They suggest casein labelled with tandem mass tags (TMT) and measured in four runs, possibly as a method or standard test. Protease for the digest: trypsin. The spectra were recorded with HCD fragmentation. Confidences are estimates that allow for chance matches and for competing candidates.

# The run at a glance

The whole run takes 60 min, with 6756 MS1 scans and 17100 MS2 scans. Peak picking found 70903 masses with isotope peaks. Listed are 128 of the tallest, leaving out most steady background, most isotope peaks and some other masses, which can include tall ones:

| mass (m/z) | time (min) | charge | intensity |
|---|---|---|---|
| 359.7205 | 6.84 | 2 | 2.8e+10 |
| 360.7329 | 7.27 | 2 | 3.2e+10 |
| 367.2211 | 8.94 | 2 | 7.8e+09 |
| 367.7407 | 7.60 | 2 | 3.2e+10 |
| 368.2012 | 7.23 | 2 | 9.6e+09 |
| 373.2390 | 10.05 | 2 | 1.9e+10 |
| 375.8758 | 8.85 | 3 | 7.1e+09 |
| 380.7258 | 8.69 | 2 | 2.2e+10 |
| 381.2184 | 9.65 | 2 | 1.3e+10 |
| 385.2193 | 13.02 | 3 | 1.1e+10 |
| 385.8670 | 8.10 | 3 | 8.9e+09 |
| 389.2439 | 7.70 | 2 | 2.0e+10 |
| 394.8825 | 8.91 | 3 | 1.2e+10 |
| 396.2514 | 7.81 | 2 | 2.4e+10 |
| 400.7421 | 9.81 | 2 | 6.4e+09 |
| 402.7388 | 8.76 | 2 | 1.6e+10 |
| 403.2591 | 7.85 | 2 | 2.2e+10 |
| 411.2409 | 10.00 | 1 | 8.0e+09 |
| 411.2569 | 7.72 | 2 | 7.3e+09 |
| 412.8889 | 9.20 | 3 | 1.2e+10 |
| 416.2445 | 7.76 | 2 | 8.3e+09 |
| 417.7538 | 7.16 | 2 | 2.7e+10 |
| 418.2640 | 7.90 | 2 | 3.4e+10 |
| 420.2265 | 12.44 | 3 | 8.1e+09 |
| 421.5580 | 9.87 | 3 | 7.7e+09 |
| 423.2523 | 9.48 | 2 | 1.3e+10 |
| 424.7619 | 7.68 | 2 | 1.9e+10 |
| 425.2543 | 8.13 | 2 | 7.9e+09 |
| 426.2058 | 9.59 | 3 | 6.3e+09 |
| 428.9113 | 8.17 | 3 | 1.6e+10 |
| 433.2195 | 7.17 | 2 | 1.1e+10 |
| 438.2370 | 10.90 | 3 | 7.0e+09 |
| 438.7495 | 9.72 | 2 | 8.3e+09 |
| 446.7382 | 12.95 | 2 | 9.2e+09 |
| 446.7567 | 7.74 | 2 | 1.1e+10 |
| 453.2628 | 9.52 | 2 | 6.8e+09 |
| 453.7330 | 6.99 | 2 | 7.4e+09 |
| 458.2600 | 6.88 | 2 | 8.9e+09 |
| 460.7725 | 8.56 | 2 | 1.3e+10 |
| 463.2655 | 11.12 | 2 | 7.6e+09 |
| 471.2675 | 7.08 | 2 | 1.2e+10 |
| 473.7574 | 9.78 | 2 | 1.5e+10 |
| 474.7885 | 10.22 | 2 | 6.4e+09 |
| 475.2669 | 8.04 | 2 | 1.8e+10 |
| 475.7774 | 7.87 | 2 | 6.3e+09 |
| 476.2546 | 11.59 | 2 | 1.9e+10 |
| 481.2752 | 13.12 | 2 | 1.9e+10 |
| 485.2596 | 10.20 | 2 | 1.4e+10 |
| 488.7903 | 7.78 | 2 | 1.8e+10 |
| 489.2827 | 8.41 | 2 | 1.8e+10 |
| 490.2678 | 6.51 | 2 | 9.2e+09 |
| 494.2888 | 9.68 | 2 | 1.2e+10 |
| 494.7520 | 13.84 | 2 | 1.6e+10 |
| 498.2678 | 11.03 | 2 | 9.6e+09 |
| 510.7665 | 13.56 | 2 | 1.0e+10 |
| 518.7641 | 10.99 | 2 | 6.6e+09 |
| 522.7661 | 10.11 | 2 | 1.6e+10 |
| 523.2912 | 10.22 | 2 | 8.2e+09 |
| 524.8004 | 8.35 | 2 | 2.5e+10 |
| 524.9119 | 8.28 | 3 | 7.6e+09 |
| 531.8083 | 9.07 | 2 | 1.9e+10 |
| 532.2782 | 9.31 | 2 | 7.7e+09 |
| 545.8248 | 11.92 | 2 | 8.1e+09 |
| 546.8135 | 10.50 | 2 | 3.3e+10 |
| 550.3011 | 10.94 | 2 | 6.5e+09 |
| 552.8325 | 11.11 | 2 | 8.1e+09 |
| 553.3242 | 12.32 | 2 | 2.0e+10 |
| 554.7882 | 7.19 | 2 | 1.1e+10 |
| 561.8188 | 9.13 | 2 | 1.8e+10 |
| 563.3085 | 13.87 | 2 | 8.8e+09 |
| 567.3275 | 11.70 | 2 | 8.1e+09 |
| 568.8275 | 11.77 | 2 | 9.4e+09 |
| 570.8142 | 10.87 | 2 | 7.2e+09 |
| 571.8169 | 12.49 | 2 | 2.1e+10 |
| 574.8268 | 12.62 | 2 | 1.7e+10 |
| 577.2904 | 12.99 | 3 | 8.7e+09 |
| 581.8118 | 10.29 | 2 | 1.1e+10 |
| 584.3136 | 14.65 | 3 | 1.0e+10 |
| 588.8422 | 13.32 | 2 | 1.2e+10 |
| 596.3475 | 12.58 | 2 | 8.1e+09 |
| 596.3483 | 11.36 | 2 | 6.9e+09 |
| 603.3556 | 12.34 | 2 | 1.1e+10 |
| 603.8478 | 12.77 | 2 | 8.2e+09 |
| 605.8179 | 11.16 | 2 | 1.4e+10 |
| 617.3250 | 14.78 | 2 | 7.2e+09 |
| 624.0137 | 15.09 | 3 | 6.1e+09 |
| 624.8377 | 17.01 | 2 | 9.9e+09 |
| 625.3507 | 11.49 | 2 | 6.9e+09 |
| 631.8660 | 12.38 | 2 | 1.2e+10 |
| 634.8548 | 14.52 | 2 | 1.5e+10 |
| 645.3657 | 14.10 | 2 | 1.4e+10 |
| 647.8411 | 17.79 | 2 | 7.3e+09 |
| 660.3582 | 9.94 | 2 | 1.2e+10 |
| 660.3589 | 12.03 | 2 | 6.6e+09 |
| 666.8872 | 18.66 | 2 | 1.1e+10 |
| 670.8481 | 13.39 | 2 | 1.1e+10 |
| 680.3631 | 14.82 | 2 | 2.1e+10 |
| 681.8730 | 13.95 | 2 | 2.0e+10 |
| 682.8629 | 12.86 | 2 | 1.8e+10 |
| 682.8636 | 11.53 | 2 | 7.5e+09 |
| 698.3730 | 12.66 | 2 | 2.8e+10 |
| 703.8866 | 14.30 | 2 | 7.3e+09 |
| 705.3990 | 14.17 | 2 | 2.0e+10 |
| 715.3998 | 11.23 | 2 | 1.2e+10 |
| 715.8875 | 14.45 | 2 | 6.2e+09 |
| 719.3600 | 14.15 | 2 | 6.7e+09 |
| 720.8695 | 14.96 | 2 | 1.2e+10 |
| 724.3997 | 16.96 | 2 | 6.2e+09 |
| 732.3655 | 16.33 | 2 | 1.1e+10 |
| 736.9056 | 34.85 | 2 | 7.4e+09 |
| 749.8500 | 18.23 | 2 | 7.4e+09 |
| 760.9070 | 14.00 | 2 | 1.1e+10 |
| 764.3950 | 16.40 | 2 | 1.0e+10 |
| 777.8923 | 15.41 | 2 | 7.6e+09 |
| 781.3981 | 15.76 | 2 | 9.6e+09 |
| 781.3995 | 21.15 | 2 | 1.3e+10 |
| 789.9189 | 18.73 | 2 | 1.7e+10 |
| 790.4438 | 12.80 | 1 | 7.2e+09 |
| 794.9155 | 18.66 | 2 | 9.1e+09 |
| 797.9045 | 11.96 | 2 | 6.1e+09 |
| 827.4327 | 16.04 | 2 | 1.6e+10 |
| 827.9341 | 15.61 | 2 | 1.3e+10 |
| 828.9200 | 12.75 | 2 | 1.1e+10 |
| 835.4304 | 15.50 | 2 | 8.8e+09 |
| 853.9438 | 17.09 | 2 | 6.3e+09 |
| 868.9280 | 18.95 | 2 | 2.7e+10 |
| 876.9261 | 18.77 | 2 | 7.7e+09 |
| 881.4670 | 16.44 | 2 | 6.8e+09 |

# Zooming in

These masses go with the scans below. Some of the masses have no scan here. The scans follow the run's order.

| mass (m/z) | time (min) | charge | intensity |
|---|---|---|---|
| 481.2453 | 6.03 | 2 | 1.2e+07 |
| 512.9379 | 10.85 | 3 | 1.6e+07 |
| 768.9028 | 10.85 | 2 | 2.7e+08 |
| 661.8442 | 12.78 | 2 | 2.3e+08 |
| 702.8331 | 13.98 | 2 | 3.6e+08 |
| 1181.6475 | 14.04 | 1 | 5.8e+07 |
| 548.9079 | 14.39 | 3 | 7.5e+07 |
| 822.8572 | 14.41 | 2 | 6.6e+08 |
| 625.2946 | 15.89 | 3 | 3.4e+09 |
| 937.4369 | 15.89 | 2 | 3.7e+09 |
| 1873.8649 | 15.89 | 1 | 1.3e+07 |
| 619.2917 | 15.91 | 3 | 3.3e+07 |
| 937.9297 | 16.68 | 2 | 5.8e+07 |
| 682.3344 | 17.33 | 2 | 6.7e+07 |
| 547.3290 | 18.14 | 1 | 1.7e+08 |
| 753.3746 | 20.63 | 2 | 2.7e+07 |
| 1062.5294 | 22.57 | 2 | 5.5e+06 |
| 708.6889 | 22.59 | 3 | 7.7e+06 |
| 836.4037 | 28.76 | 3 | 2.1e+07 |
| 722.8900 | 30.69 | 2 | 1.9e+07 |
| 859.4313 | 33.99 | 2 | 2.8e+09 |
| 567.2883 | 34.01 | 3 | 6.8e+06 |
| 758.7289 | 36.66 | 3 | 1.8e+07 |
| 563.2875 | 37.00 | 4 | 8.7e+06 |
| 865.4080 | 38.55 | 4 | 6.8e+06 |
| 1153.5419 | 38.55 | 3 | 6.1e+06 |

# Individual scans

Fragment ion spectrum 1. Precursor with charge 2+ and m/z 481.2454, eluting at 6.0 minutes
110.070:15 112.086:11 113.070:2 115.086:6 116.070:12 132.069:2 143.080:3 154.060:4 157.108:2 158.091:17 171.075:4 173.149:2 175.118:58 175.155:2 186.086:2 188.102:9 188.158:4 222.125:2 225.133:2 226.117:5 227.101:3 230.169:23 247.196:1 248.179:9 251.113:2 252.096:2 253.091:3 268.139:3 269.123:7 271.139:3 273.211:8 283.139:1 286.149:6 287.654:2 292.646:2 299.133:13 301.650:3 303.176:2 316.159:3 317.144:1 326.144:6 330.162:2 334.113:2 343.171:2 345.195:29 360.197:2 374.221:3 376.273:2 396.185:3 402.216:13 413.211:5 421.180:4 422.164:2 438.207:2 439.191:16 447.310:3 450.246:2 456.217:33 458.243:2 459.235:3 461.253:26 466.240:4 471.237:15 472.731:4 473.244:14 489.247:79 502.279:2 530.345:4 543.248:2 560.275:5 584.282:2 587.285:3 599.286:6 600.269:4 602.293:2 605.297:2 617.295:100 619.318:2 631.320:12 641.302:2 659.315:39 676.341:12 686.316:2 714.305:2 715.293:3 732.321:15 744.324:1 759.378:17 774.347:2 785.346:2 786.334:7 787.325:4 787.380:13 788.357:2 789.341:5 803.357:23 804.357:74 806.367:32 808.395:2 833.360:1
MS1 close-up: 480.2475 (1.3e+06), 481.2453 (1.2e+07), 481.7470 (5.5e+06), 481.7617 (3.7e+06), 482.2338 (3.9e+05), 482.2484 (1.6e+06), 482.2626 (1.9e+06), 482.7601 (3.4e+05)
Peptide: (tmt)-DGSP(ox)GQR
Confidence: fairly high, 90%
Next best: none
Labelled peaks: 112.086 = immonium R-NH3, 143.080 = int P(ox)G-CO, 157.108 = y1-H2O, 158.091 = y1-NH3, 171.075 = int P(ox)G, 175.118 = y1, 186.086 = int GQ, 230.169 = tag ion, 286.149 = y2-NH3, 299.133 = int P(ox)GQ, 303.176 = y2, 343.171 = y3-NH3, 345.195 = b1, 360.197 = y3, 374.221 = a2, 402.216 = b2, 456.217 = y4-NH3, 461.253 = a3, 471.237 = b3-H2O, 472.731 = precursor-NH3^2+, 473.244 = y4, 489.247 = b3, 543.248 = y5-NH3, 560.275 = y5, 584.282 = b4-H2O, 599.286 = y6-H2O, 600.269 = y6-NH3, 602.293 = b4, 617.295 = y6, 631.320 = a5, 641.302 = b5-H2O, 659.315 = b5, 759.378 = a6, 787.380 = b6

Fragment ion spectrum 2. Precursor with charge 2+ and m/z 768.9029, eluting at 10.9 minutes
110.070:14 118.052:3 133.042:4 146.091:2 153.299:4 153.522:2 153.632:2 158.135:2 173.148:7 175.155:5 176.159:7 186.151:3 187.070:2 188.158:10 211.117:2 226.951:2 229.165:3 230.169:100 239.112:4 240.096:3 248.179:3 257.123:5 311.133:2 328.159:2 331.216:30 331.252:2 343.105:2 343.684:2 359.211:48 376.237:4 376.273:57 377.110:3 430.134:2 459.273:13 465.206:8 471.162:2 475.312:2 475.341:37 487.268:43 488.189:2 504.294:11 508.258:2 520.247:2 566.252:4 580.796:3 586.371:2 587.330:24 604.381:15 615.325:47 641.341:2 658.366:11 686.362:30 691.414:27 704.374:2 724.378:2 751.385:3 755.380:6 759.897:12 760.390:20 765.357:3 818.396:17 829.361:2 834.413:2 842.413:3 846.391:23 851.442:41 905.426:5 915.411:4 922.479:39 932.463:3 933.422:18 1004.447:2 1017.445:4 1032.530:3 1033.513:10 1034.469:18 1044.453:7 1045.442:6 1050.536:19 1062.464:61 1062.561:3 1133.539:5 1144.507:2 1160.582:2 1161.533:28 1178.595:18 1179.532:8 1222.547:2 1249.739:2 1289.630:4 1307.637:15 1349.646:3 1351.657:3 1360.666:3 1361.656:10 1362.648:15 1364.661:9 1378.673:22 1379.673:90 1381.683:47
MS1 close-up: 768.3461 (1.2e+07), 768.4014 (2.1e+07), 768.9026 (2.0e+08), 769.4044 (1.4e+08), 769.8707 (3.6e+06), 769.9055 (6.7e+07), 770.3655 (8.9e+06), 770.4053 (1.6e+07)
Peptide: (tmt)-EQQAC(cam)SEVK(tmt)
Confidence: high, 99%
Next best: none
Labelled peaks: 133.042 = immonium C(cam), 230.169 = tag ion, 257.123 = int QQ, 328.159 = int QQA, 331.216 = a1, 359.211 = b1, 376.273 = y1, 377.110 = int C(cam)SE, 459.273 = a2, 475.341 = y2, 487.268 = b2, 488.189 = int QQAC(cam), 580.796 = y8-H2O^2+, 586.371 = y3-H2O, 587.330 = a3, 604.381 = y3, 615.325 = b3, 658.366 = a4, 686.362 = b4, 691.414 = y4, 759.897 = precursor-H2O^2+, 760.390 = precursor-NH3^2+, 818.396 = a5, 829.361 = b5-NH3, 834.413 = y5-NH3, 846.391 = b5, 851.442 = y5, 905.426 = a6, 915.411 = b6-H2O, 922.479 = y6, 933.422 = b6, 1032.530 = y7-H2O, 1033.513 = y7-NH3, 1034.469 = a7, 1044.453 = b7-H2O, 1045.442 = b7-NH3, 1050.536 = y7, 1062.464 = b7, 1133.539 = a8, 1144.507 = b8-NH3, 1160.582 = y8-H2O, 1161.533 = b8, 1178.595 = y8

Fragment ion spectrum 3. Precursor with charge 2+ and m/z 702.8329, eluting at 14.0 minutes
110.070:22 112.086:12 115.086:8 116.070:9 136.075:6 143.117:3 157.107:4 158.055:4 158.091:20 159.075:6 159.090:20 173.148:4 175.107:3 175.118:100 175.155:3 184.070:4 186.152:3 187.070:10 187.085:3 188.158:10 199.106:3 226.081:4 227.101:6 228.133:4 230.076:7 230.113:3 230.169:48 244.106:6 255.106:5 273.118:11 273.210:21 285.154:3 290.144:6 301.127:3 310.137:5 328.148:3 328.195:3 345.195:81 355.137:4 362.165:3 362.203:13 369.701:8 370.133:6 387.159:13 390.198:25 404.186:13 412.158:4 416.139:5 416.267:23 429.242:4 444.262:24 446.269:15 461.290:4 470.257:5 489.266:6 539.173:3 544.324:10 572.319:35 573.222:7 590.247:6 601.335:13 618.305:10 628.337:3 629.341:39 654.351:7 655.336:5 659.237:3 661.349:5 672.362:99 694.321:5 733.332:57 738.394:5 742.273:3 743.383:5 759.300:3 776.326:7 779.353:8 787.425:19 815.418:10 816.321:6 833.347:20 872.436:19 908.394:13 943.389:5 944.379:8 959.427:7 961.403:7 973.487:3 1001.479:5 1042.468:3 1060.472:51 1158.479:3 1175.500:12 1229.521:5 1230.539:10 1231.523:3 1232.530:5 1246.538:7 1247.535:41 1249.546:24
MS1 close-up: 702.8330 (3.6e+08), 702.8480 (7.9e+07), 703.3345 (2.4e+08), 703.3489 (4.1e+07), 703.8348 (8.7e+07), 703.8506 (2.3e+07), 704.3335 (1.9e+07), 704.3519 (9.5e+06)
Peptide: (tmt)-DVQGWGENDR
Confidence: high, 99%
Next best: none
Labelled peaks: 112.086 = immonium R-NH3, 157.107 = y1-H2O, 158.091 = y1-NH3, 159.075 = int GE-CO, 159.090 = immonium W, 175.118 = y1, 187.070 = int GE, 228.133 = int VQ, 230.076 = int ND, 230.169 = tag ion, 244.106 = int GW, 273.118 = y2-NH3, 285.154 = int VQG, 290.144 = y2, 301.127 = int GWG, 345.195 = b1, 387.159 = y3-NH3, 404.186 = y3, 416.139 = int GEND, 416.267 = a2, 444.262 = b2, 544.324 = a3, 572.319 = b3, 573.222 = y5-NH3, 590.247 = y5, 629.341 = b4, 694.321 = precursor-NH3^2+, 759.300 = y6-NH3, 776.326 = y6, 787.425 = a5, 815.418 = b5, 816.321 = y7-NH3, 833.347 = y7, 872.436 = b6, 943.389 = y8-H2O, 944.379 = y8-NH3, 961.403 = y8, 973.487 = a7, 1001.479 = b7, 1042.468 = y9-H2O, 1060.472 = y9, 1230.539 = b9
Likely also present: (tmt)-C(cam)VEDPETGLR/2 at m/z 702.85, with 446.269 = y4, 489.266 = b2, 618.305 = b3, 672.362 = y6, 733.332 = b4, 959.427 = b6

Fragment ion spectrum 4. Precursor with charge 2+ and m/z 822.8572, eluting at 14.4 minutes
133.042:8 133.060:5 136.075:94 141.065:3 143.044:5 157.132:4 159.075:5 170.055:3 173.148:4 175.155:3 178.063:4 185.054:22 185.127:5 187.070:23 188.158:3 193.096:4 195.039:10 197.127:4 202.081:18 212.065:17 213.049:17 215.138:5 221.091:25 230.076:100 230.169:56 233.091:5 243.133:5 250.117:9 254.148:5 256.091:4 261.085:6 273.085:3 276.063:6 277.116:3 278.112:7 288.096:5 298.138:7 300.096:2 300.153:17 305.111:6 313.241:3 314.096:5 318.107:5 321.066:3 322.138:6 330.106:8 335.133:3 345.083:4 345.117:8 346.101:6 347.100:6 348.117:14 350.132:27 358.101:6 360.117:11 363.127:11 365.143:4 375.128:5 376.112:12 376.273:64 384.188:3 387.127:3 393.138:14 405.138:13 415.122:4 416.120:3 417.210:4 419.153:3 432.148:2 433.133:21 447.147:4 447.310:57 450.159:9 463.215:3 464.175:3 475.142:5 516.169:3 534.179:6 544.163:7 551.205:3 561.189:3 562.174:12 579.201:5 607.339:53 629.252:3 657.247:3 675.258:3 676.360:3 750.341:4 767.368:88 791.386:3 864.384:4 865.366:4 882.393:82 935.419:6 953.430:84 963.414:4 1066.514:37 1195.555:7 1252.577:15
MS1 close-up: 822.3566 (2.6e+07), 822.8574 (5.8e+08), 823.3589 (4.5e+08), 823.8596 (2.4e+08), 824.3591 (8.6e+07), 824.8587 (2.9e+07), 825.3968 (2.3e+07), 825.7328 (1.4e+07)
Peptide: DNYGELADC(cam)C(cam)AK(tmt)
Confidence: high, 99%
Next best: none
Labelled peaks: 133.042 = immonium C(cam), 136.075 = immonium Y, 157.132 = int LA-CO, 159.075 = int GE-CO, 185.127 = int LA, 187.070 = int GE, 193.096 = int YG-CO, 202.081 = a2, 212.065 = b2-H2O, 213.049 = b2-NH3, 215.138 = int EL-CO, 221.091 = int YG, 230.076 = b2, 230.169 = tag ion, 243.133 = int EL, 250.117 = int NY-CO, 276.063 = int DC(cam), 278.112 = int NY, 300.153 = int GEL, 321.066 = int C(cam)C(cam), 335.133 = int NYG, 347.100 = int ADC(cam), 350.132 = int YGE, 365.143 = a3, 375.128 = b3-H2O, 376.112 = b3-NH3, 376.273 = y1, 393.138 = b3, 432.148 = b4-H2O, 433.133 = b4-NH3, 447.310 = y2, 450.159 = b4, 463.215 = int YGEL, 464.175 = int NYGE, 551.205 = a5, 561.189 = b5-H2O, 562.174 = b5-NH3, 579.201 = b5, 607.339 = y3, 675.258 = b6-NH3, 750.341 = y4-NH3, 767.368 = y4, 864.384 = y5-H2O, 865.366 = y5-NH3, 882.393 = y5, 935.419 = y6-H2O, 953.430 = y6, 1066.514 = y7, 1195.555 = y8, 1252.577 = y9

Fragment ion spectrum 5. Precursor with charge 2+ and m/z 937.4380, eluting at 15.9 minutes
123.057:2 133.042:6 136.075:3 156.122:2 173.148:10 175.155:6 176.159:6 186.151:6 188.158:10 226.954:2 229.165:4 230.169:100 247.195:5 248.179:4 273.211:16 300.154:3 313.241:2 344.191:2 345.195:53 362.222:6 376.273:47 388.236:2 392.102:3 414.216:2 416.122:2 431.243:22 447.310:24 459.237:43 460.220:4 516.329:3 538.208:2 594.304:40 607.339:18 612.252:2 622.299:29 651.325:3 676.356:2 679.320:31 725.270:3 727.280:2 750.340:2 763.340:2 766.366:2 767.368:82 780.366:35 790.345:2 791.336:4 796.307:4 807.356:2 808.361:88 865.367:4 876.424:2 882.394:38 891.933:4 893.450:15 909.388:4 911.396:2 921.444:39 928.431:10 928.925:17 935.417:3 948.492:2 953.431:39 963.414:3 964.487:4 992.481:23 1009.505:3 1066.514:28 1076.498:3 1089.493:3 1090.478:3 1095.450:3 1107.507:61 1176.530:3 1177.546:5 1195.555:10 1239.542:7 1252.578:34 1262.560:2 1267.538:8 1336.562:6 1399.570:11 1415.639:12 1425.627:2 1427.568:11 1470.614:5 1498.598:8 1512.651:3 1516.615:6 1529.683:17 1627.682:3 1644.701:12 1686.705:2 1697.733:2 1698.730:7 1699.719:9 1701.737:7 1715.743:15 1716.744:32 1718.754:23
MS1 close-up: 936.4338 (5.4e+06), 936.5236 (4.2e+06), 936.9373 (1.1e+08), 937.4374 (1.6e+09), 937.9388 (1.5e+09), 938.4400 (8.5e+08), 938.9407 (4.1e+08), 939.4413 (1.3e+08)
Against scan 4, this peptide measures about 229.16 Da heavier. Shared peaks include that scan's y2, y3, y4, y5, y6, y7, y8 and y9. Moved by the same mass: that scan's b2 to 459.237, b3 to 622.299, b4 to 679.320, b5 to 808.361.
Peptide: (tmt)-DNYGELADC(cam)C(cam)AK(tmt)
Confidence: high, 99%
Next best: none
Labelled peaks: 133.042 = immonium C(cam), 136.075 = immonium Y, 230.169 = tag ion, 300.154 = int GEL, 345.195 = b1, 376.273 = y1, 392.102 = int C(cam)C(cam)A, 431.243 = a2, 447.310 = y2, 459.237 = b2, 594.304 = a3, 607.339 = y3, 622.299 = b3, 651.325 = a4, 679.320 = b4, 750.340 = y4-NH3, 767.368 = y4, 780.366 = a5, 790.345 = b5-H2O, 791.336 = b5-NH3, 808.361 = b5, 865.367 = y5-NH3, 882.394 = y5, 893.450 = a6, 921.444 = b6, 928.431 = precursor-H2O^2+, 928.925 = precursor-NH3^2+, 935.417 = y6-H2O, 953.431 = y6, 964.487 = a7, 992.481 = b7, 1066.514 = y7, 1089.493 = b8-H2O, 1090.478 = b8-NH3, 1107.507 = b8, 1177.546 = y8-H2O, 1195.555 = y8, 1239.542 = a9, 1252.578 = y9, 1267.538 = b9, 1399.570 = a10, 1415.639 = y10, 1427.568 = b10, 1470.614 = a11, 1498.598 = b11, 1512.651 = y11-NH3, 1529.683 = y11

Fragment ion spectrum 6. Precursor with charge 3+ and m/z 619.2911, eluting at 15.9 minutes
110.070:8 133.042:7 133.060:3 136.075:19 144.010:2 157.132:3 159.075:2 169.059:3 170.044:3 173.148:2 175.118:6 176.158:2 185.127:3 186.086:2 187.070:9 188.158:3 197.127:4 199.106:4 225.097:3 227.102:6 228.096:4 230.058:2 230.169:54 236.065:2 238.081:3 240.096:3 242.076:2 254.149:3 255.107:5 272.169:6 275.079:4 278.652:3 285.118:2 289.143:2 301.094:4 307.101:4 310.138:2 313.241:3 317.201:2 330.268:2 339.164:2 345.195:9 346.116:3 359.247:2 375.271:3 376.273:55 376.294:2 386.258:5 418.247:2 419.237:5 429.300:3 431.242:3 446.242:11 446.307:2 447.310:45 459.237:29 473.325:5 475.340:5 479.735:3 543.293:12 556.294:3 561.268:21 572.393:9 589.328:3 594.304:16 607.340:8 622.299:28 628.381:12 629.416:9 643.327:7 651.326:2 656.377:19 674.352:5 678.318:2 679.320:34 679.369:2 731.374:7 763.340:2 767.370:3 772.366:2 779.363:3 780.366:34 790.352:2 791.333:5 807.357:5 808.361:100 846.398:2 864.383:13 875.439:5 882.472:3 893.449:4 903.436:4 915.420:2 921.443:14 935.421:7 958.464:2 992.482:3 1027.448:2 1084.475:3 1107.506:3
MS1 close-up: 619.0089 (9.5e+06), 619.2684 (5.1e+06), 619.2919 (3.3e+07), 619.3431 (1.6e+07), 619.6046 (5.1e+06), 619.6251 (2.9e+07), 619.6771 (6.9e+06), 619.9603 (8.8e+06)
Against scan 5, this peptide measures about 18.01 Da lighter. The peaks in common include scan 5's b4, b5, b6, b7, y1, y2, y3 and y4. Moved by the same mass: scan 5's y5 to 864.383, y6 to 935.421.
Peptide: (tmt)-DNYGELAD(-h2o)C(cam)C(cam)AK(tmt)
Confidence: fairly high, 90%
Next best: none
Labelled peaks: 133.042 = immonium C(cam), 136.075 = immonium Y, 157.132 = int LA-CO, 159.075 = int GE-CO, 169.059 = int AD(-h2o), 185.127 = int LA, 187.070 = int GE, 230.169 = tag ion, 317.201 = a1, 345.195 = b1, 359.247 = y1-NH3, 376.273 = y1, 429.300 = y2-H2O, 431.242 = a2, 447.310 = y2, 459.237 = b2, 589.328 = y3-H2O, 594.304 = a3, 607.340 = y3, 622.299 = b3, 651.326 = a4, 679.320 = b4, 767.370 = y4, 780.366 = a5, 790.352 = b5-H2O, 791.333 = b5-NH3, 808.361 = b5, 864.383 = y5, 893.449 = a6, 903.436 = b6-H2O, 921.443 = b6, 935.421 = y6, 992.482 = b7

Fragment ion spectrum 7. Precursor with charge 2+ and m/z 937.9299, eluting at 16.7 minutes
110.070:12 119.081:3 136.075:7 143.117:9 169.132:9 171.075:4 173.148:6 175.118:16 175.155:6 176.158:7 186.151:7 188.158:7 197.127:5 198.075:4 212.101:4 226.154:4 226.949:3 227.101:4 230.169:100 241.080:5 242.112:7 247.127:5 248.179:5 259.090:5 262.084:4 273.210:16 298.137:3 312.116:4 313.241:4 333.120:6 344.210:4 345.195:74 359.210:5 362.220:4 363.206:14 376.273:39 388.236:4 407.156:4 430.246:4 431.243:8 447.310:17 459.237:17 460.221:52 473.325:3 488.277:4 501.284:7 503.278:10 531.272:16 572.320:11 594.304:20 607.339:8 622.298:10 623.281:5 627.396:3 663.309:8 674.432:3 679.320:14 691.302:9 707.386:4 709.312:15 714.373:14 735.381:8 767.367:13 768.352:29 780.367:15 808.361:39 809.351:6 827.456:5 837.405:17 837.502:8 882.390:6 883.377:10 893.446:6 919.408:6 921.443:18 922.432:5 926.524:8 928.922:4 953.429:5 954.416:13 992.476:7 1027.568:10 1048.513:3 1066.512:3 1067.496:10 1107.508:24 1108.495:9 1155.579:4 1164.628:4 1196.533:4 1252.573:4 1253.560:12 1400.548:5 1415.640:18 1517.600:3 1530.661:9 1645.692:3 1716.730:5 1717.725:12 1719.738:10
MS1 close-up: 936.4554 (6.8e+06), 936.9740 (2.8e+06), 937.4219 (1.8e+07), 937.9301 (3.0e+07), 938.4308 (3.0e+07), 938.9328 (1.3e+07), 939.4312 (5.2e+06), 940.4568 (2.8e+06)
Peptide: unassigned

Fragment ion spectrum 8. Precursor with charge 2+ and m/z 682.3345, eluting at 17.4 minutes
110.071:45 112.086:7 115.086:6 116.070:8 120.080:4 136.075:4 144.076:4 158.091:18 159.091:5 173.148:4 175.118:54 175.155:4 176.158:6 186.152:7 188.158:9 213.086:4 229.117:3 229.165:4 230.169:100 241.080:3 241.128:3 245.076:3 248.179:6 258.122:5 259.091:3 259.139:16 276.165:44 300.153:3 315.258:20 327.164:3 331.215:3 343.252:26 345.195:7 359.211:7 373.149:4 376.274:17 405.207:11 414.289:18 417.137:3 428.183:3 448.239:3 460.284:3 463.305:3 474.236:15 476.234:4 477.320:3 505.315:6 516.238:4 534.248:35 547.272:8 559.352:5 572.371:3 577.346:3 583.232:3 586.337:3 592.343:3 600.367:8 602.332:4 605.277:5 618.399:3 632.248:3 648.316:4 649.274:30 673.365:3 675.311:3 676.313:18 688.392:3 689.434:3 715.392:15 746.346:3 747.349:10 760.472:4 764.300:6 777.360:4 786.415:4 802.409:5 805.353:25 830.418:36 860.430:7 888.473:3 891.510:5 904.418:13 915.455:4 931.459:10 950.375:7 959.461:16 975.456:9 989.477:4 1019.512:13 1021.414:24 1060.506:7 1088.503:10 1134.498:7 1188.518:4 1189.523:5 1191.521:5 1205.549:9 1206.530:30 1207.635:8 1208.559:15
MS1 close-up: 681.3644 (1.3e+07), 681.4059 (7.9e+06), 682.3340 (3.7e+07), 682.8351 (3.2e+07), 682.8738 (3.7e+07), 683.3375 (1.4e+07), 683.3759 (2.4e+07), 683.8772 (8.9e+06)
Peptide: (tmt)-IAWDDEETR
Confidence: high, 99%
Next best: none
Labelled peaks: 112.086 = immonium R-NH3, 158.091 = y1-NH3, 159.091 = immonium W, 175.118 = y1, 230.169 = tag ion, 241.080 = int EE-H2O, 245.076 = int DE, 258.122 = int AW, 259.091 = int EE, 259.139 = y2-NH3, 276.165 = y2, 315.258 = a1, 343.252 = b1, 373.149 = int AWD, 405.207 = y3, 414.289 = b2, 417.137 = int WDD, 516.238 = y4-H2O, 534.248 = y4, 572.371 = a3, 600.367 = b3, 632.248 = y5-NH3, 649.274 = y5, 715.392 = b4, 764.300 = y6, 830.418 = b5, 931.459 = a6, 950.375 = y7, 959.461 = b6, 1021.414 = y8, 1060.506 = a7, 1088.503 = b7
Likely also present: (tmt)-EDMAALEK(tmt)/2 at m/z 682.87, with 376.274 = y1, 474.236 = b2, 505.315 = y2, 605.277 = b3, 618.399 = y3, 676.313 = b4, 689.434 = y4, 747.349 = b5, 760.472 = y5, 860.430 = b6, 891.510 = y6, 989.477 = b7

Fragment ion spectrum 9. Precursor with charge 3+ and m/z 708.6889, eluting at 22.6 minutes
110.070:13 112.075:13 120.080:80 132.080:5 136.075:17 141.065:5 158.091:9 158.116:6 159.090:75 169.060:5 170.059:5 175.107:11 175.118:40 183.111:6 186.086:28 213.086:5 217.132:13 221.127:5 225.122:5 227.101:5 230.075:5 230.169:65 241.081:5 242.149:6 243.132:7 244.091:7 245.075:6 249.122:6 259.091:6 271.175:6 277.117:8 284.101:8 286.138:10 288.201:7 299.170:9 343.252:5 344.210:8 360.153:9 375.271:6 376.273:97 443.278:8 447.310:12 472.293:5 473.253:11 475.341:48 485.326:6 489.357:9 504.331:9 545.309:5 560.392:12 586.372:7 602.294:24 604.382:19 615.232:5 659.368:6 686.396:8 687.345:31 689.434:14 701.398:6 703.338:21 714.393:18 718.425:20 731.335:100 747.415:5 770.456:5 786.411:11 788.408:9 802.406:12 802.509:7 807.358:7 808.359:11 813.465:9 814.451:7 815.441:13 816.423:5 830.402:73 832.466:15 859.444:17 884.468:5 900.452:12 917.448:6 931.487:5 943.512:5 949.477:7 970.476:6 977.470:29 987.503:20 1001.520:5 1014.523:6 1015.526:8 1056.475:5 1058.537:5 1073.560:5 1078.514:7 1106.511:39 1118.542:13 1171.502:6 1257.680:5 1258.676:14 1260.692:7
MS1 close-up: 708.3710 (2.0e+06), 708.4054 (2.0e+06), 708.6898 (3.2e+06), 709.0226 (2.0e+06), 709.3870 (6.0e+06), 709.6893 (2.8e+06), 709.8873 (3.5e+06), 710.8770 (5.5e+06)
Peptide: (tmt)-NEEEVFEWNNEVK(tmt)
Confidence: high, 99%
Next best: none
Labelled peaks: 120.080 = immonium F, 159.090 = immonium W, 230.169 = tag ion, 241.081 = int EE-H2O, 244.091 = int NE, 249.122 = int FE-CO, 259.091 = int EE, 277.117 = int FE, 344.210 = b1, 376.273 = y1, 473.253 = b2, 475.341 = y2, 586.372 = y3-H2O, 602.294 = b3, 604.382 = y3, 701.398 = y4-NH3, 703.338 = a4, 718.425 = y4, 731.335 = b4, 802.406 = a5, 814.451 = y5-H2O, 815.441 = y5-NH3, 830.402 = b5, 832.466 = y5, 949.477 = a6, 977.470 = b6, 1001.520 = y6-NH3, 1078.514 = a7, 1106.511 = b7

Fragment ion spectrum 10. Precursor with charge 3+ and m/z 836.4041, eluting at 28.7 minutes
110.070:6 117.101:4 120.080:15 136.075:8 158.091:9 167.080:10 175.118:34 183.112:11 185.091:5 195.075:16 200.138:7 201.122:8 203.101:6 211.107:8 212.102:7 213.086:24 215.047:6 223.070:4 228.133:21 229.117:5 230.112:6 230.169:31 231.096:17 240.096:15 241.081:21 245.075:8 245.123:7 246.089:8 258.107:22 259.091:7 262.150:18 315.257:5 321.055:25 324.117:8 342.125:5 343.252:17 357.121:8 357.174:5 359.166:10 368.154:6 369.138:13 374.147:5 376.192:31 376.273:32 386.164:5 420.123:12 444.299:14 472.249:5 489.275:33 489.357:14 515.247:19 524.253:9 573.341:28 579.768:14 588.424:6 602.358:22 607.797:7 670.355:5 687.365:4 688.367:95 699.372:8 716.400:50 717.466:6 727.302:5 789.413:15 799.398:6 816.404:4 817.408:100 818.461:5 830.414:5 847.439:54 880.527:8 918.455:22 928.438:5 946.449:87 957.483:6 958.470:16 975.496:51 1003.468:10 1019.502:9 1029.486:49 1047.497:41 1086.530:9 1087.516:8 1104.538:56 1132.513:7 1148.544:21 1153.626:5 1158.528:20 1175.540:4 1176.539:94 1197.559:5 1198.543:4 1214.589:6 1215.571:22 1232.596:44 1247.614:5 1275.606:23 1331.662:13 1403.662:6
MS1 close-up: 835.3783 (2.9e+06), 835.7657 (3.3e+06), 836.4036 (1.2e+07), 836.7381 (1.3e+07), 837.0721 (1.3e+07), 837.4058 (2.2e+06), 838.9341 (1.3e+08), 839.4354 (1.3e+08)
Peptide: (tmt)-LTEDEETEVQEQMNLLNSR
Confidence: high, 99%
Next best: none
Labelled peaks: 158.091 = y1-NH3, 175.118 = y1, 200.138 = int VQ-CO, 201.122 = int EV-CO, 203.101 = int TE-CO, 211.107 = int EV-H2O, 213.086 = int TE-H2O, 228.133 = int VQ, 229.117 = int EV, 230.112 = int QE-CO, 230.169 = tag ion, 231.096 = int TE, 240.096 = int QE-H2O, 241.081 = int EE-H2O, 245.075 = int ED, 245.123 = y2-NH3, 246.089 = int MN, 258.107 = int QE, 259.091 = int EE, 262.150 = y2, 315.257 = a1, 343.252 = b1, 357.174 = int EVQ, 359.166 = y3-NH3, 368.154 = int QEQ-H2O, 374.147 = int QMN, 376.192 = y3, 386.164 = int QEQ, 444.299 = b2, 472.249 = y4-NH3, 489.275 = y4, 573.341 = b3, 602.358 = y5, 607.797 = y10-H2O^2+, 670.355 = b4-H2O, 688.367 = b4, 699.372 = y6-NH3, 716.400 = y6, 789.413 = a5, 799.398 = b5-H2O, 817.408 = b5, 847.439 = y7, 918.455 = a6, 928.438 = b6-H2O, 946.449 = b6, 957.483 = y8-H2O, 958.470 = y8-NH3, 975.496 = y8, 1019.502 = a7, 1029.486 = b7-H2O, 1047.497 = b7, 1086.530 = y9-H2O, 1087.516 = y9-NH3, 1104.538 = y9, 1148.544 = a8, 1158.528 = b8-H2O, 1176.539 = b8, 1214.589 = y10-H2O, 1215.571 = y10-NH3, 1232.596 = y10, 1247.614 = a9, 1275.606 = b9, 1331.662 = y11, 1403.662 = b10

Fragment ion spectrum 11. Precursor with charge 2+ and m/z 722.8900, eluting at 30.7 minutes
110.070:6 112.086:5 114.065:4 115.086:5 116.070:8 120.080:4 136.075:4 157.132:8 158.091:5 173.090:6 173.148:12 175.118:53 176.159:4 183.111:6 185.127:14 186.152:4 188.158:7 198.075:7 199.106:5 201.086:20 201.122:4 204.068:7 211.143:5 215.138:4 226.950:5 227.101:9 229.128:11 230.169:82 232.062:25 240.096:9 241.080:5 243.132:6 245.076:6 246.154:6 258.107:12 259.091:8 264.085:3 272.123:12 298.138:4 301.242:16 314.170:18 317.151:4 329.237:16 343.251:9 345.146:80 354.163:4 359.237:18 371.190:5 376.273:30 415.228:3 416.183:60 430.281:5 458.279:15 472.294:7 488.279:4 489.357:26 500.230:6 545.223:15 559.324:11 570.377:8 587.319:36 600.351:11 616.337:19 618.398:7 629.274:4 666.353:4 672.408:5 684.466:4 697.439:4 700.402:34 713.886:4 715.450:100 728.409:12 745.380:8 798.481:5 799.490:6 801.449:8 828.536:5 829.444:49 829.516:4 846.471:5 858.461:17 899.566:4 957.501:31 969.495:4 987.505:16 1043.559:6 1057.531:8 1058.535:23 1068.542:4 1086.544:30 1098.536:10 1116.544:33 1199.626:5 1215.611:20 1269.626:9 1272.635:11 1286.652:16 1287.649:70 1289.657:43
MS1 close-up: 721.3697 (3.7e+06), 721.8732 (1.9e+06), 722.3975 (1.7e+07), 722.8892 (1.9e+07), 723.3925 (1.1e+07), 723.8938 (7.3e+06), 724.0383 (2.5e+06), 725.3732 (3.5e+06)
Peptide: (tmt)-VEELEQELAR
Confidence: high, 99%
Next best: none
Labelled peaks: 112.086 = immonium R-NH3, 158.091 = y1-NH3, 175.118 = y1, 229.128 = y2-NH3, 230.169 = tag ion, 246.154 = y2, 301.242 = a1, 314.170 = int ELA, 329.237 = b1, 359.237 = y3, 371.190 = int LEQ, 430.281 = a2, 458.279 = b2, 488.279 = y4, 500.230 = int ELEQ, 559.324 = a3, 587.319 = b3, 616.337 = y5, 672.408 = a4, 700.402 = b4, 713.886 = precursor-H2O^2+, 745.380 = y6, 801.449 = a5, 829.444 = b5, 858.461 = y7, 957.501 = b6, 969.495 = y8-H2O, 987.505 = y8, 1068.542 = b7-H2O, 1086.544 = b7, 1098.536 = y9-H2O, 1116.544 = y9, 1199.626 = b8

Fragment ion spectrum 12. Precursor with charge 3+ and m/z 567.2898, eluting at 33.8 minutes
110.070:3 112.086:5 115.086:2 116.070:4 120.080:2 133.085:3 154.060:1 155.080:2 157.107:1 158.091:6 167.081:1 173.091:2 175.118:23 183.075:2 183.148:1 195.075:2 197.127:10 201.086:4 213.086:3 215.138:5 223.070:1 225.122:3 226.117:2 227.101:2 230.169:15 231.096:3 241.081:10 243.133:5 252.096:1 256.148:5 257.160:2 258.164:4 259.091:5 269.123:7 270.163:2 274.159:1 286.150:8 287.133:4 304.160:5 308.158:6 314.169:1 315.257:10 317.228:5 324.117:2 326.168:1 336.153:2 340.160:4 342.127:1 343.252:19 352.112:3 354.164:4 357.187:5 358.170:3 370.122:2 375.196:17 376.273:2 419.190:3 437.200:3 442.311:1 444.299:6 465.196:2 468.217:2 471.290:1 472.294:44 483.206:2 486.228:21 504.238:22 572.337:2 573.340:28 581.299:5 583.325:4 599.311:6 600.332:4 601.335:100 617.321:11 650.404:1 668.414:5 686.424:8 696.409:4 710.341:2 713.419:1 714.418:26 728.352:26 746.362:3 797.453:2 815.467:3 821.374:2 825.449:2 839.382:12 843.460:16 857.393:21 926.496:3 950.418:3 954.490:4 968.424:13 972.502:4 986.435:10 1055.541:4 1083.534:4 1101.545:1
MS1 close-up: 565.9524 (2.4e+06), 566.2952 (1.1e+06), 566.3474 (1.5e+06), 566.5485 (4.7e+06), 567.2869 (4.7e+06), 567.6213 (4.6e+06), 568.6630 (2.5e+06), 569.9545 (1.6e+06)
Peptide: (tmt)-IEELEEEIE(-h2o)AER
Confidence: very low, 30%
Next best: (tmt)-IEELEEE(-h2o)IEAER [very low, 25%]; (tmt)-IEELEEE(-h2o)LEAER [very low, 25%]
Labelled peaks (best match): 112.086 = immonium R-NH3, 155.080 = int E(-h2o)A-CO, 157.107 = y1-H2O, 158.091 = y1-NH3, 173.091 = int AE-CO, 175.118 = y1, 183.075 = int E(-h2o)A, 197.127 = int IE(-h2o)-CO, 201.086 = int AE, 215.138 = int EL-CO, 225.122 = int IE(-h2o), 230.169 = tag ion, 231.096 = int EE-CO, 241.081 = int EE-H2O, 243.133 = int EL, 259.091 = int EE, 286.150 = y2-H2O, 287.133 = y2-NH3, 304.160 = y2, 315.257 = a1, 336.153 = int EIE(-h2o)-H2O, 343.252 = b1, 354.164 = int EIE(-h2o), 357.187 = y3-H2O, 358.170 = y3-NH3, 375.196 = y3, 444.299 = a2, 468.217 = y4-H2O, 472.294 = b2, 483.206 = int EEIE(-h2o), 486.228 = y4, 573.340 = a3, 581.299 = y5-H2O, 583.325 = b3-H2O, 599.311 = y5, 601.335 = b3, 686.424 = a4, 696.409 = b4-H2O, 710.341 = y6-H2O, 714.418 = b4, 728.352 = y6, 815.467 = a5, 825.449 = b5-H2O, 839.382 = y7-H2O, 843.460 = b5, 857.393 = y7, 954.490 = b6-H2O, 968.424 = y8-H2O, 972.502 = b6, 986.435 = y8, 1083.534 = b7-H2O, 1101.545 = b7

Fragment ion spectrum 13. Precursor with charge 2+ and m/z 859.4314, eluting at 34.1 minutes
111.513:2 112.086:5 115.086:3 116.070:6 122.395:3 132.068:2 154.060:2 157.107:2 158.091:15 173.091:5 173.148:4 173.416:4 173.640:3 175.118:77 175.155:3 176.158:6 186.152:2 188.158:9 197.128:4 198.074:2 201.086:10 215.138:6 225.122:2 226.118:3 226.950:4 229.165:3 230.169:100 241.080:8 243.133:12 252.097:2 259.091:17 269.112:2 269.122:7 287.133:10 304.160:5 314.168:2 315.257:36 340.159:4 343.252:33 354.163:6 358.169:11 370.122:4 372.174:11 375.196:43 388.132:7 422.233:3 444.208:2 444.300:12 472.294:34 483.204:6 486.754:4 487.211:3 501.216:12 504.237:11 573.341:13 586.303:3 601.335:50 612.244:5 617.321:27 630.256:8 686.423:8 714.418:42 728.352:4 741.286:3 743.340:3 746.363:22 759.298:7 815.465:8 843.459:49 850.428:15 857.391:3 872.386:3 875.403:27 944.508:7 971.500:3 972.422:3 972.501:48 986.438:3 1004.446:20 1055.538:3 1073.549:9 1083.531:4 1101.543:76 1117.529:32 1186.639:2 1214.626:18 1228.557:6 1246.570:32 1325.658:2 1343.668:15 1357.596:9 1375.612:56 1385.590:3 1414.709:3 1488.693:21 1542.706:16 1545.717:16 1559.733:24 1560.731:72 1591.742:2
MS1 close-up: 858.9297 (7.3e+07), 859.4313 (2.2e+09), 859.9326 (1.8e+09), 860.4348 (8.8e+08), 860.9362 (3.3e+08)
Peptide: (tmt)-IEELEEEIEAER
Confidence: low, 50%
Next best: (tmt)-IEELEEELEAER [low, 50%]
Labelled peaks (best match): 112.086 = immonium R-NH3, 157.107 = y1-H2O, 158.091 = y1-NH3, 173.091 = int EA-CO, 175.118 = y1, 201.086 = int EA, 215.138 = int EL-CO, 225.122 = int EL-H2O, 230.169 = tag ion, 241.080 = int EE-H2O, 243.133 = int EL, 259.091 = int EE, 287.133 = y2-NH3, 304.160 = y2, 314.168 = int IEA, 315.257 = a1, 343.252 = b1, 354.163 = int EEL-H2O, 358.169 = y3-NH3, 370.122 = int EEE-H2O, 372.174 = int EEL, 375.196 = y3, 388.132 = int EEE, 444.300 = a2, 472.294 = b2, 487.211 = y4-NH3, 501.216 = int EELE, 504.237 = y4, 573.341 = a3, 601.335 = b3, 617.321 = y5, 686.423 = a4, 714.418 = b4, 728.352 = y6-H2O, 746.363 = y6, 815.465 = a5, 843.459 = b5, 850.428 = precursor-H2O^2+, 857.391 = y7-H2O, 875.403 = y7, 944.508 = a6, 972.501 = b6, 986.438 = y8-H2O, 1004.446 = y8, 1073.549 = a7, 1083.531 = b7-H2O, 1101.543 = b7, 1117.529 = y9, 1186.639 = a8, 1214.626 = b8, 1228.557 = y10-H2O, 1246.570 = y10, 1325.658 = b9-H2O, 1343.668 = b9, 1357.596 = y11-H2O, 1375.612 = y11, 1414.709 = b10

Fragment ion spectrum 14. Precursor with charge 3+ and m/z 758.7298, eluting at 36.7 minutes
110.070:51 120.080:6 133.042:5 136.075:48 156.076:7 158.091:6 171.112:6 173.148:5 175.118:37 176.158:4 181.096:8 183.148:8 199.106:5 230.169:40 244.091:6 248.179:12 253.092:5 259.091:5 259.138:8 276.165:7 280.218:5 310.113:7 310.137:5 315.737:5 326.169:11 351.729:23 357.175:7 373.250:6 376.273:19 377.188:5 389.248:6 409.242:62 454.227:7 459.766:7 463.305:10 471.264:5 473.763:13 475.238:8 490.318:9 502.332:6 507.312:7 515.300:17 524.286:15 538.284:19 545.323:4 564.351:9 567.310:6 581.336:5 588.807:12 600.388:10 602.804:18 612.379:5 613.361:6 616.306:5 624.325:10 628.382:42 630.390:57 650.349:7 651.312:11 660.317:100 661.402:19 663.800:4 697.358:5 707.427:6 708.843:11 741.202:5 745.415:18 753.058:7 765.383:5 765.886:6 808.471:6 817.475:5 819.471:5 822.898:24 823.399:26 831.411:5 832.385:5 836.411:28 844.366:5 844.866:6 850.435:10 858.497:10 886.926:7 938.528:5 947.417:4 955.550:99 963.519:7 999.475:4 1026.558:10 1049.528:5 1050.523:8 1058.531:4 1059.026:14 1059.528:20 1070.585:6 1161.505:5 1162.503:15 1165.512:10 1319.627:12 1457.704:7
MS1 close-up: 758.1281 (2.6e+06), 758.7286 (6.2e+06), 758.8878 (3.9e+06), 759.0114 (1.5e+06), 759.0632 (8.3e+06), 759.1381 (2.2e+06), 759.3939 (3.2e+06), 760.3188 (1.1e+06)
Peptide: (tmt)-K(tmt)DDEEEDPLDQLITR
Confidence: high, 99%
Next best: none
Labelled peaks: 158.091 = y1-NH3, 175.118 = y1, 230.169 = tag ion, 244.091 = int DQ, 259.091 = int EE, 259.138 = y2-NH3, 276.165 = y2, 326.169 = int DPL, 351.729 = b2^2+, 357.175 = int LDQ, 389.248 = y3, 409.242 = b3^2+, 454.227 = int PLDQ, 473.763 = b4^2+, 502.332 = y4, 538.284 = b5^2+, 567.310 = int PLDQL, 602.804 = b6^2+, 612.379 = y5-H2O, 613.361 = y5-NH3, 630.390 = y5, 651.312 = b7-H2O^2+, 660.317 = b7^2+, 708.843 = b8^2+, 745.415 = y6, 753.058 = precursor-NH3^3+, 765.383 = b9^2+, 765.886 = b9^2+ iso1, 817.475 = b3, 822.898 = b10^2+, 823.399 = b10^2+ iso1, 858.497 = y7, 886.926 = b11^2+, 938.528 = y8-NH3, 955.550 = y8, 1058.531 = b5-NH3, 1070.585 = y9, 1319.627 = b7, 1457.704 = y12

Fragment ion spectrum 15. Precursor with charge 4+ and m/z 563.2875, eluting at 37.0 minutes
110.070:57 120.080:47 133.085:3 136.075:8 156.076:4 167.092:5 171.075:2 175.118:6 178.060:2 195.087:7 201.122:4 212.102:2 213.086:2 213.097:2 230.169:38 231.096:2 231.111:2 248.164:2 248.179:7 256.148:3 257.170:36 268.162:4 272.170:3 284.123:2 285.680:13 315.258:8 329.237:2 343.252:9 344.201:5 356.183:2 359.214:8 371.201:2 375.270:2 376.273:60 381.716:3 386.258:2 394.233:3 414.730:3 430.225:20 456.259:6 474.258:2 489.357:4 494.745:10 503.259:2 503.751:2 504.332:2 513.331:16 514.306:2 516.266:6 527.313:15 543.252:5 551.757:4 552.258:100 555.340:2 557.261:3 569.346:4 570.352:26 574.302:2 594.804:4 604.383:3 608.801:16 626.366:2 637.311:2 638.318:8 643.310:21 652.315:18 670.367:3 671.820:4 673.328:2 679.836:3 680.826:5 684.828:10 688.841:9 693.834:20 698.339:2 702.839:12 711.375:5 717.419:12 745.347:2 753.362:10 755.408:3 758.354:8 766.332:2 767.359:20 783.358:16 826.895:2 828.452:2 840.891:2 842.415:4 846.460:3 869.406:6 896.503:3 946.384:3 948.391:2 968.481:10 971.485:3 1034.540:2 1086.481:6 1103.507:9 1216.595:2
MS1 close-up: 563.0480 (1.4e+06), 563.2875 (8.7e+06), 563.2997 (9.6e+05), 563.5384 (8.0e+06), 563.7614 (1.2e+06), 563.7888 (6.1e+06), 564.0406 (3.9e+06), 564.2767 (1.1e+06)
Peptide: (tmt)-VSRDGDEDISTEFGHK(tmt)
Confidence: high, 99%
Next best: none
Labelled peaks: 110.070 = immonium H, 120.080 = immonium F, 167.092 = int GH-CO, 195.087 = int GH, 201.122 = int IS, 213.086 = int TE-H2O, 230.169 = tag ion, 231.096 = int TE, 257.170 = y2^2+, 285.680 = y3^2+, 329.237 = b1, 344.201 = b4^2+, 359.214 = y4^2+, 376.273 = y1, 414.730 = y5-H2O^2+, 430.225 = b6^2+, 474.258 = y6^2+, 494.745 = b7^2+, 513.331 = y2, 543.252 = b8-H2O^2+, 552.258 = b8^2+, 555.340 = b3-NH3, 570.352 = y3, 608.801 = b9^2+, 643.310 = b10-H2O^2+, 652.315 = b10^2+, 670.367 = b4-NH3, 693.834 = b11-H2O^2+, 702.839 = b11^2+, 717.419 = y4, 745.347 = y11-NH3^2+, 758.354 = b12-H2O^2+, 767.359 = b12^2+, 828.452 = y5-H2O, 840.891 = b13^2+, 842.415 = b6-NH3, 846.460 = y5, 869.406 = b14^2+, 1034.540 = y7, 1086.481 = b8-NH3, 1103.507 = b8, 1216.595 = b9

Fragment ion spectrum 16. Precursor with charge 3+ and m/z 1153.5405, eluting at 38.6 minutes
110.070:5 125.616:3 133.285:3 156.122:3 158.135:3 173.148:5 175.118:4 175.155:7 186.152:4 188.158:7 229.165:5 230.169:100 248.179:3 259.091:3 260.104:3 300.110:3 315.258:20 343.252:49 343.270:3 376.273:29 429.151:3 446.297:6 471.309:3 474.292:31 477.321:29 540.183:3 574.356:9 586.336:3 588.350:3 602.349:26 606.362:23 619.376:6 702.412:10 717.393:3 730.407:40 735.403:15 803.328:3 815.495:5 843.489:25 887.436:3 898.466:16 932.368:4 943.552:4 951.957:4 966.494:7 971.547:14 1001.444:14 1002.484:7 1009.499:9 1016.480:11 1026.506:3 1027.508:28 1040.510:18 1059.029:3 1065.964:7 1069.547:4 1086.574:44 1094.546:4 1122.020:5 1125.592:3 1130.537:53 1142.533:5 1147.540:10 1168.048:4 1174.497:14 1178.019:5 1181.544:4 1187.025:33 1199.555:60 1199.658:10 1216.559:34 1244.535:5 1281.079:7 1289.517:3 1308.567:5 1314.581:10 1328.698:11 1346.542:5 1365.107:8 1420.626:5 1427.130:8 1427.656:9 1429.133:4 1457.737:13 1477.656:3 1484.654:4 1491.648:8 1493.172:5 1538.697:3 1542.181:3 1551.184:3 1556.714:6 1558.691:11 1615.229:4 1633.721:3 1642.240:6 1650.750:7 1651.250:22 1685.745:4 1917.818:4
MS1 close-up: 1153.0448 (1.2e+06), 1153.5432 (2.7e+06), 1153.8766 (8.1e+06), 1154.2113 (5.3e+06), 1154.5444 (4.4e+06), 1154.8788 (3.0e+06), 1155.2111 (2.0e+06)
Peptide: (tmt)-LMQQLQDLEEC(cam)REELDGDEYEETK(tmt)
Confidence: high, 99%
Next best: none
Labelled peaks: 230.169 = tag ion, 259.091 = int EE, 260.104 = int MQ, 315.258 = a1, 343.252 = b1, 376.273 = y1, 446.297 = a2, 474.292 = b2, 477.321 = y2, 574.356 = a3, 588.350 = y3-H2O, 602.349 = b3, 606.362 = y3, 702.412 = a4, 717.393 = y4-H2O, 730.407 = b4, 735.403 = y4, 815.495 = a5, 843.489 = b5, 887.436 = b12^2+, 898.466 = y5, 943.552 = a6, 951.957 = b13^2+, 971.547 = b6, 1001.444 = y14^2+, 1009.499 = y6-H2O, 1016.480 = b14^2+, 1027.508 = y6, 1065.964 = y15^2+, 1069.547 = b7-NH3, 1086.574 = b7, 1122.020 = b16-NH3^2+, 1130.537 = b16^2+, 1142.533 = y7, 1147.540 = precursor-H2O^3+, 1178.019 = y17-H2O^2+, 1181.544 = y8-H2O, 1187.025 = y17^2+, 1199.555 = y8, 1199.658 = b8, 1216.559 = b18^2+, 1244.535 = y18^2+, 1281.079 = b19^2+, 1308.567 = y19^2+, 1314.581 = y9, 1328.698 = b9, 1365.107 = y20^2+, 1420.626 = y21-NH3^2+, 1427.130 = b21^2+, 1427.656 = y10, 1429.133 = y21^2+, 1457.737 = b10, 1484.654 = y22-NH3^2+, 1491.648 = b22^2+, 1493.172 = y22^2+, 1538.697 = y11-H2O, 1542.181 = b23^2+, 1556.714 = y11, 1558.691 = y23^2+, 1685.745 = y12

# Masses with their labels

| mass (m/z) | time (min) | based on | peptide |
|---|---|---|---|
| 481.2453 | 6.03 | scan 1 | (tmt)-DGSP(ox)GQR |
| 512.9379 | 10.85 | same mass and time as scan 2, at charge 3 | (tmt)-EQQAC(cam)SEVK(tmt) |
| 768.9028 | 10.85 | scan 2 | (tmt)-EQQAC(cam)SEVK(tmt) |
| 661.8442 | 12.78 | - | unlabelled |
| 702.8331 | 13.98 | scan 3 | (tmt)-DVQGWGENDR |
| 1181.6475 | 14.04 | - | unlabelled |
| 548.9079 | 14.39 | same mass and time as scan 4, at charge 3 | DNYGELADC(cam)C(cam)AK(tmt) |
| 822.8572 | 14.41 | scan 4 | DNYGELADC(cam)C(cam)AK(tmt) |
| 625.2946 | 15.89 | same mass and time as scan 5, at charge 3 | (tmt)-DNYGELADC(cam)C(cam)AK(tmt) |
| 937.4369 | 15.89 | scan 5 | (tmt)-DNYGELADC(cam)C(cam)AK(tmt) |
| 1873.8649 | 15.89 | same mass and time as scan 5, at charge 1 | (tmt)-DNYGELADC(cam)C(cam)AK(tmt) |
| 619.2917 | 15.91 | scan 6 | (tmt)-DNYGELAD(-h2o)C(cam)C(cam)AK(tmt) |
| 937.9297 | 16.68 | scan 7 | unlabelled |
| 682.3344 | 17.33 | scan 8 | (tmt)-IAWDDEETR |
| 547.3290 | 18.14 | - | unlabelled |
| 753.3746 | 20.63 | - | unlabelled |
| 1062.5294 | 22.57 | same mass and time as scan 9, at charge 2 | (tmt)-NEEEVFEWNNEVK(tmt) |
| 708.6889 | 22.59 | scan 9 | (tmt)-NEEEVFEWNNEVK(tmt) |
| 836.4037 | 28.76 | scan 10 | (tmt)-LTEDEETEVQEQMNLLNSR |
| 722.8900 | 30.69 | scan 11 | (tmt)-VEELEQELAR |
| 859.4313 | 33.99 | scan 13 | (tmt)-IEELEEEIEAER (I or L uncertain) |
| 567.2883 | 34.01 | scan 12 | (tmt)-IEELEEEIE(-h2o)AER (site uncertain) |
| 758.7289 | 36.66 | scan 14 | (tmt)-K(tmt)DDEEEDPLDQLITR |
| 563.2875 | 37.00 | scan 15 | (tmt)-VSRDGDEDISTEFGHK(tmt) |
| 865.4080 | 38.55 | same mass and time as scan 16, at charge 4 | (tmt)-LMQQLQDLEEC(cam)REELDGDEYEETK(tmt) |
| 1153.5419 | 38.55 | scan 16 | (tmt)-LMQQLQDLEEC(cam)REELDGDEYEETK(tmt) |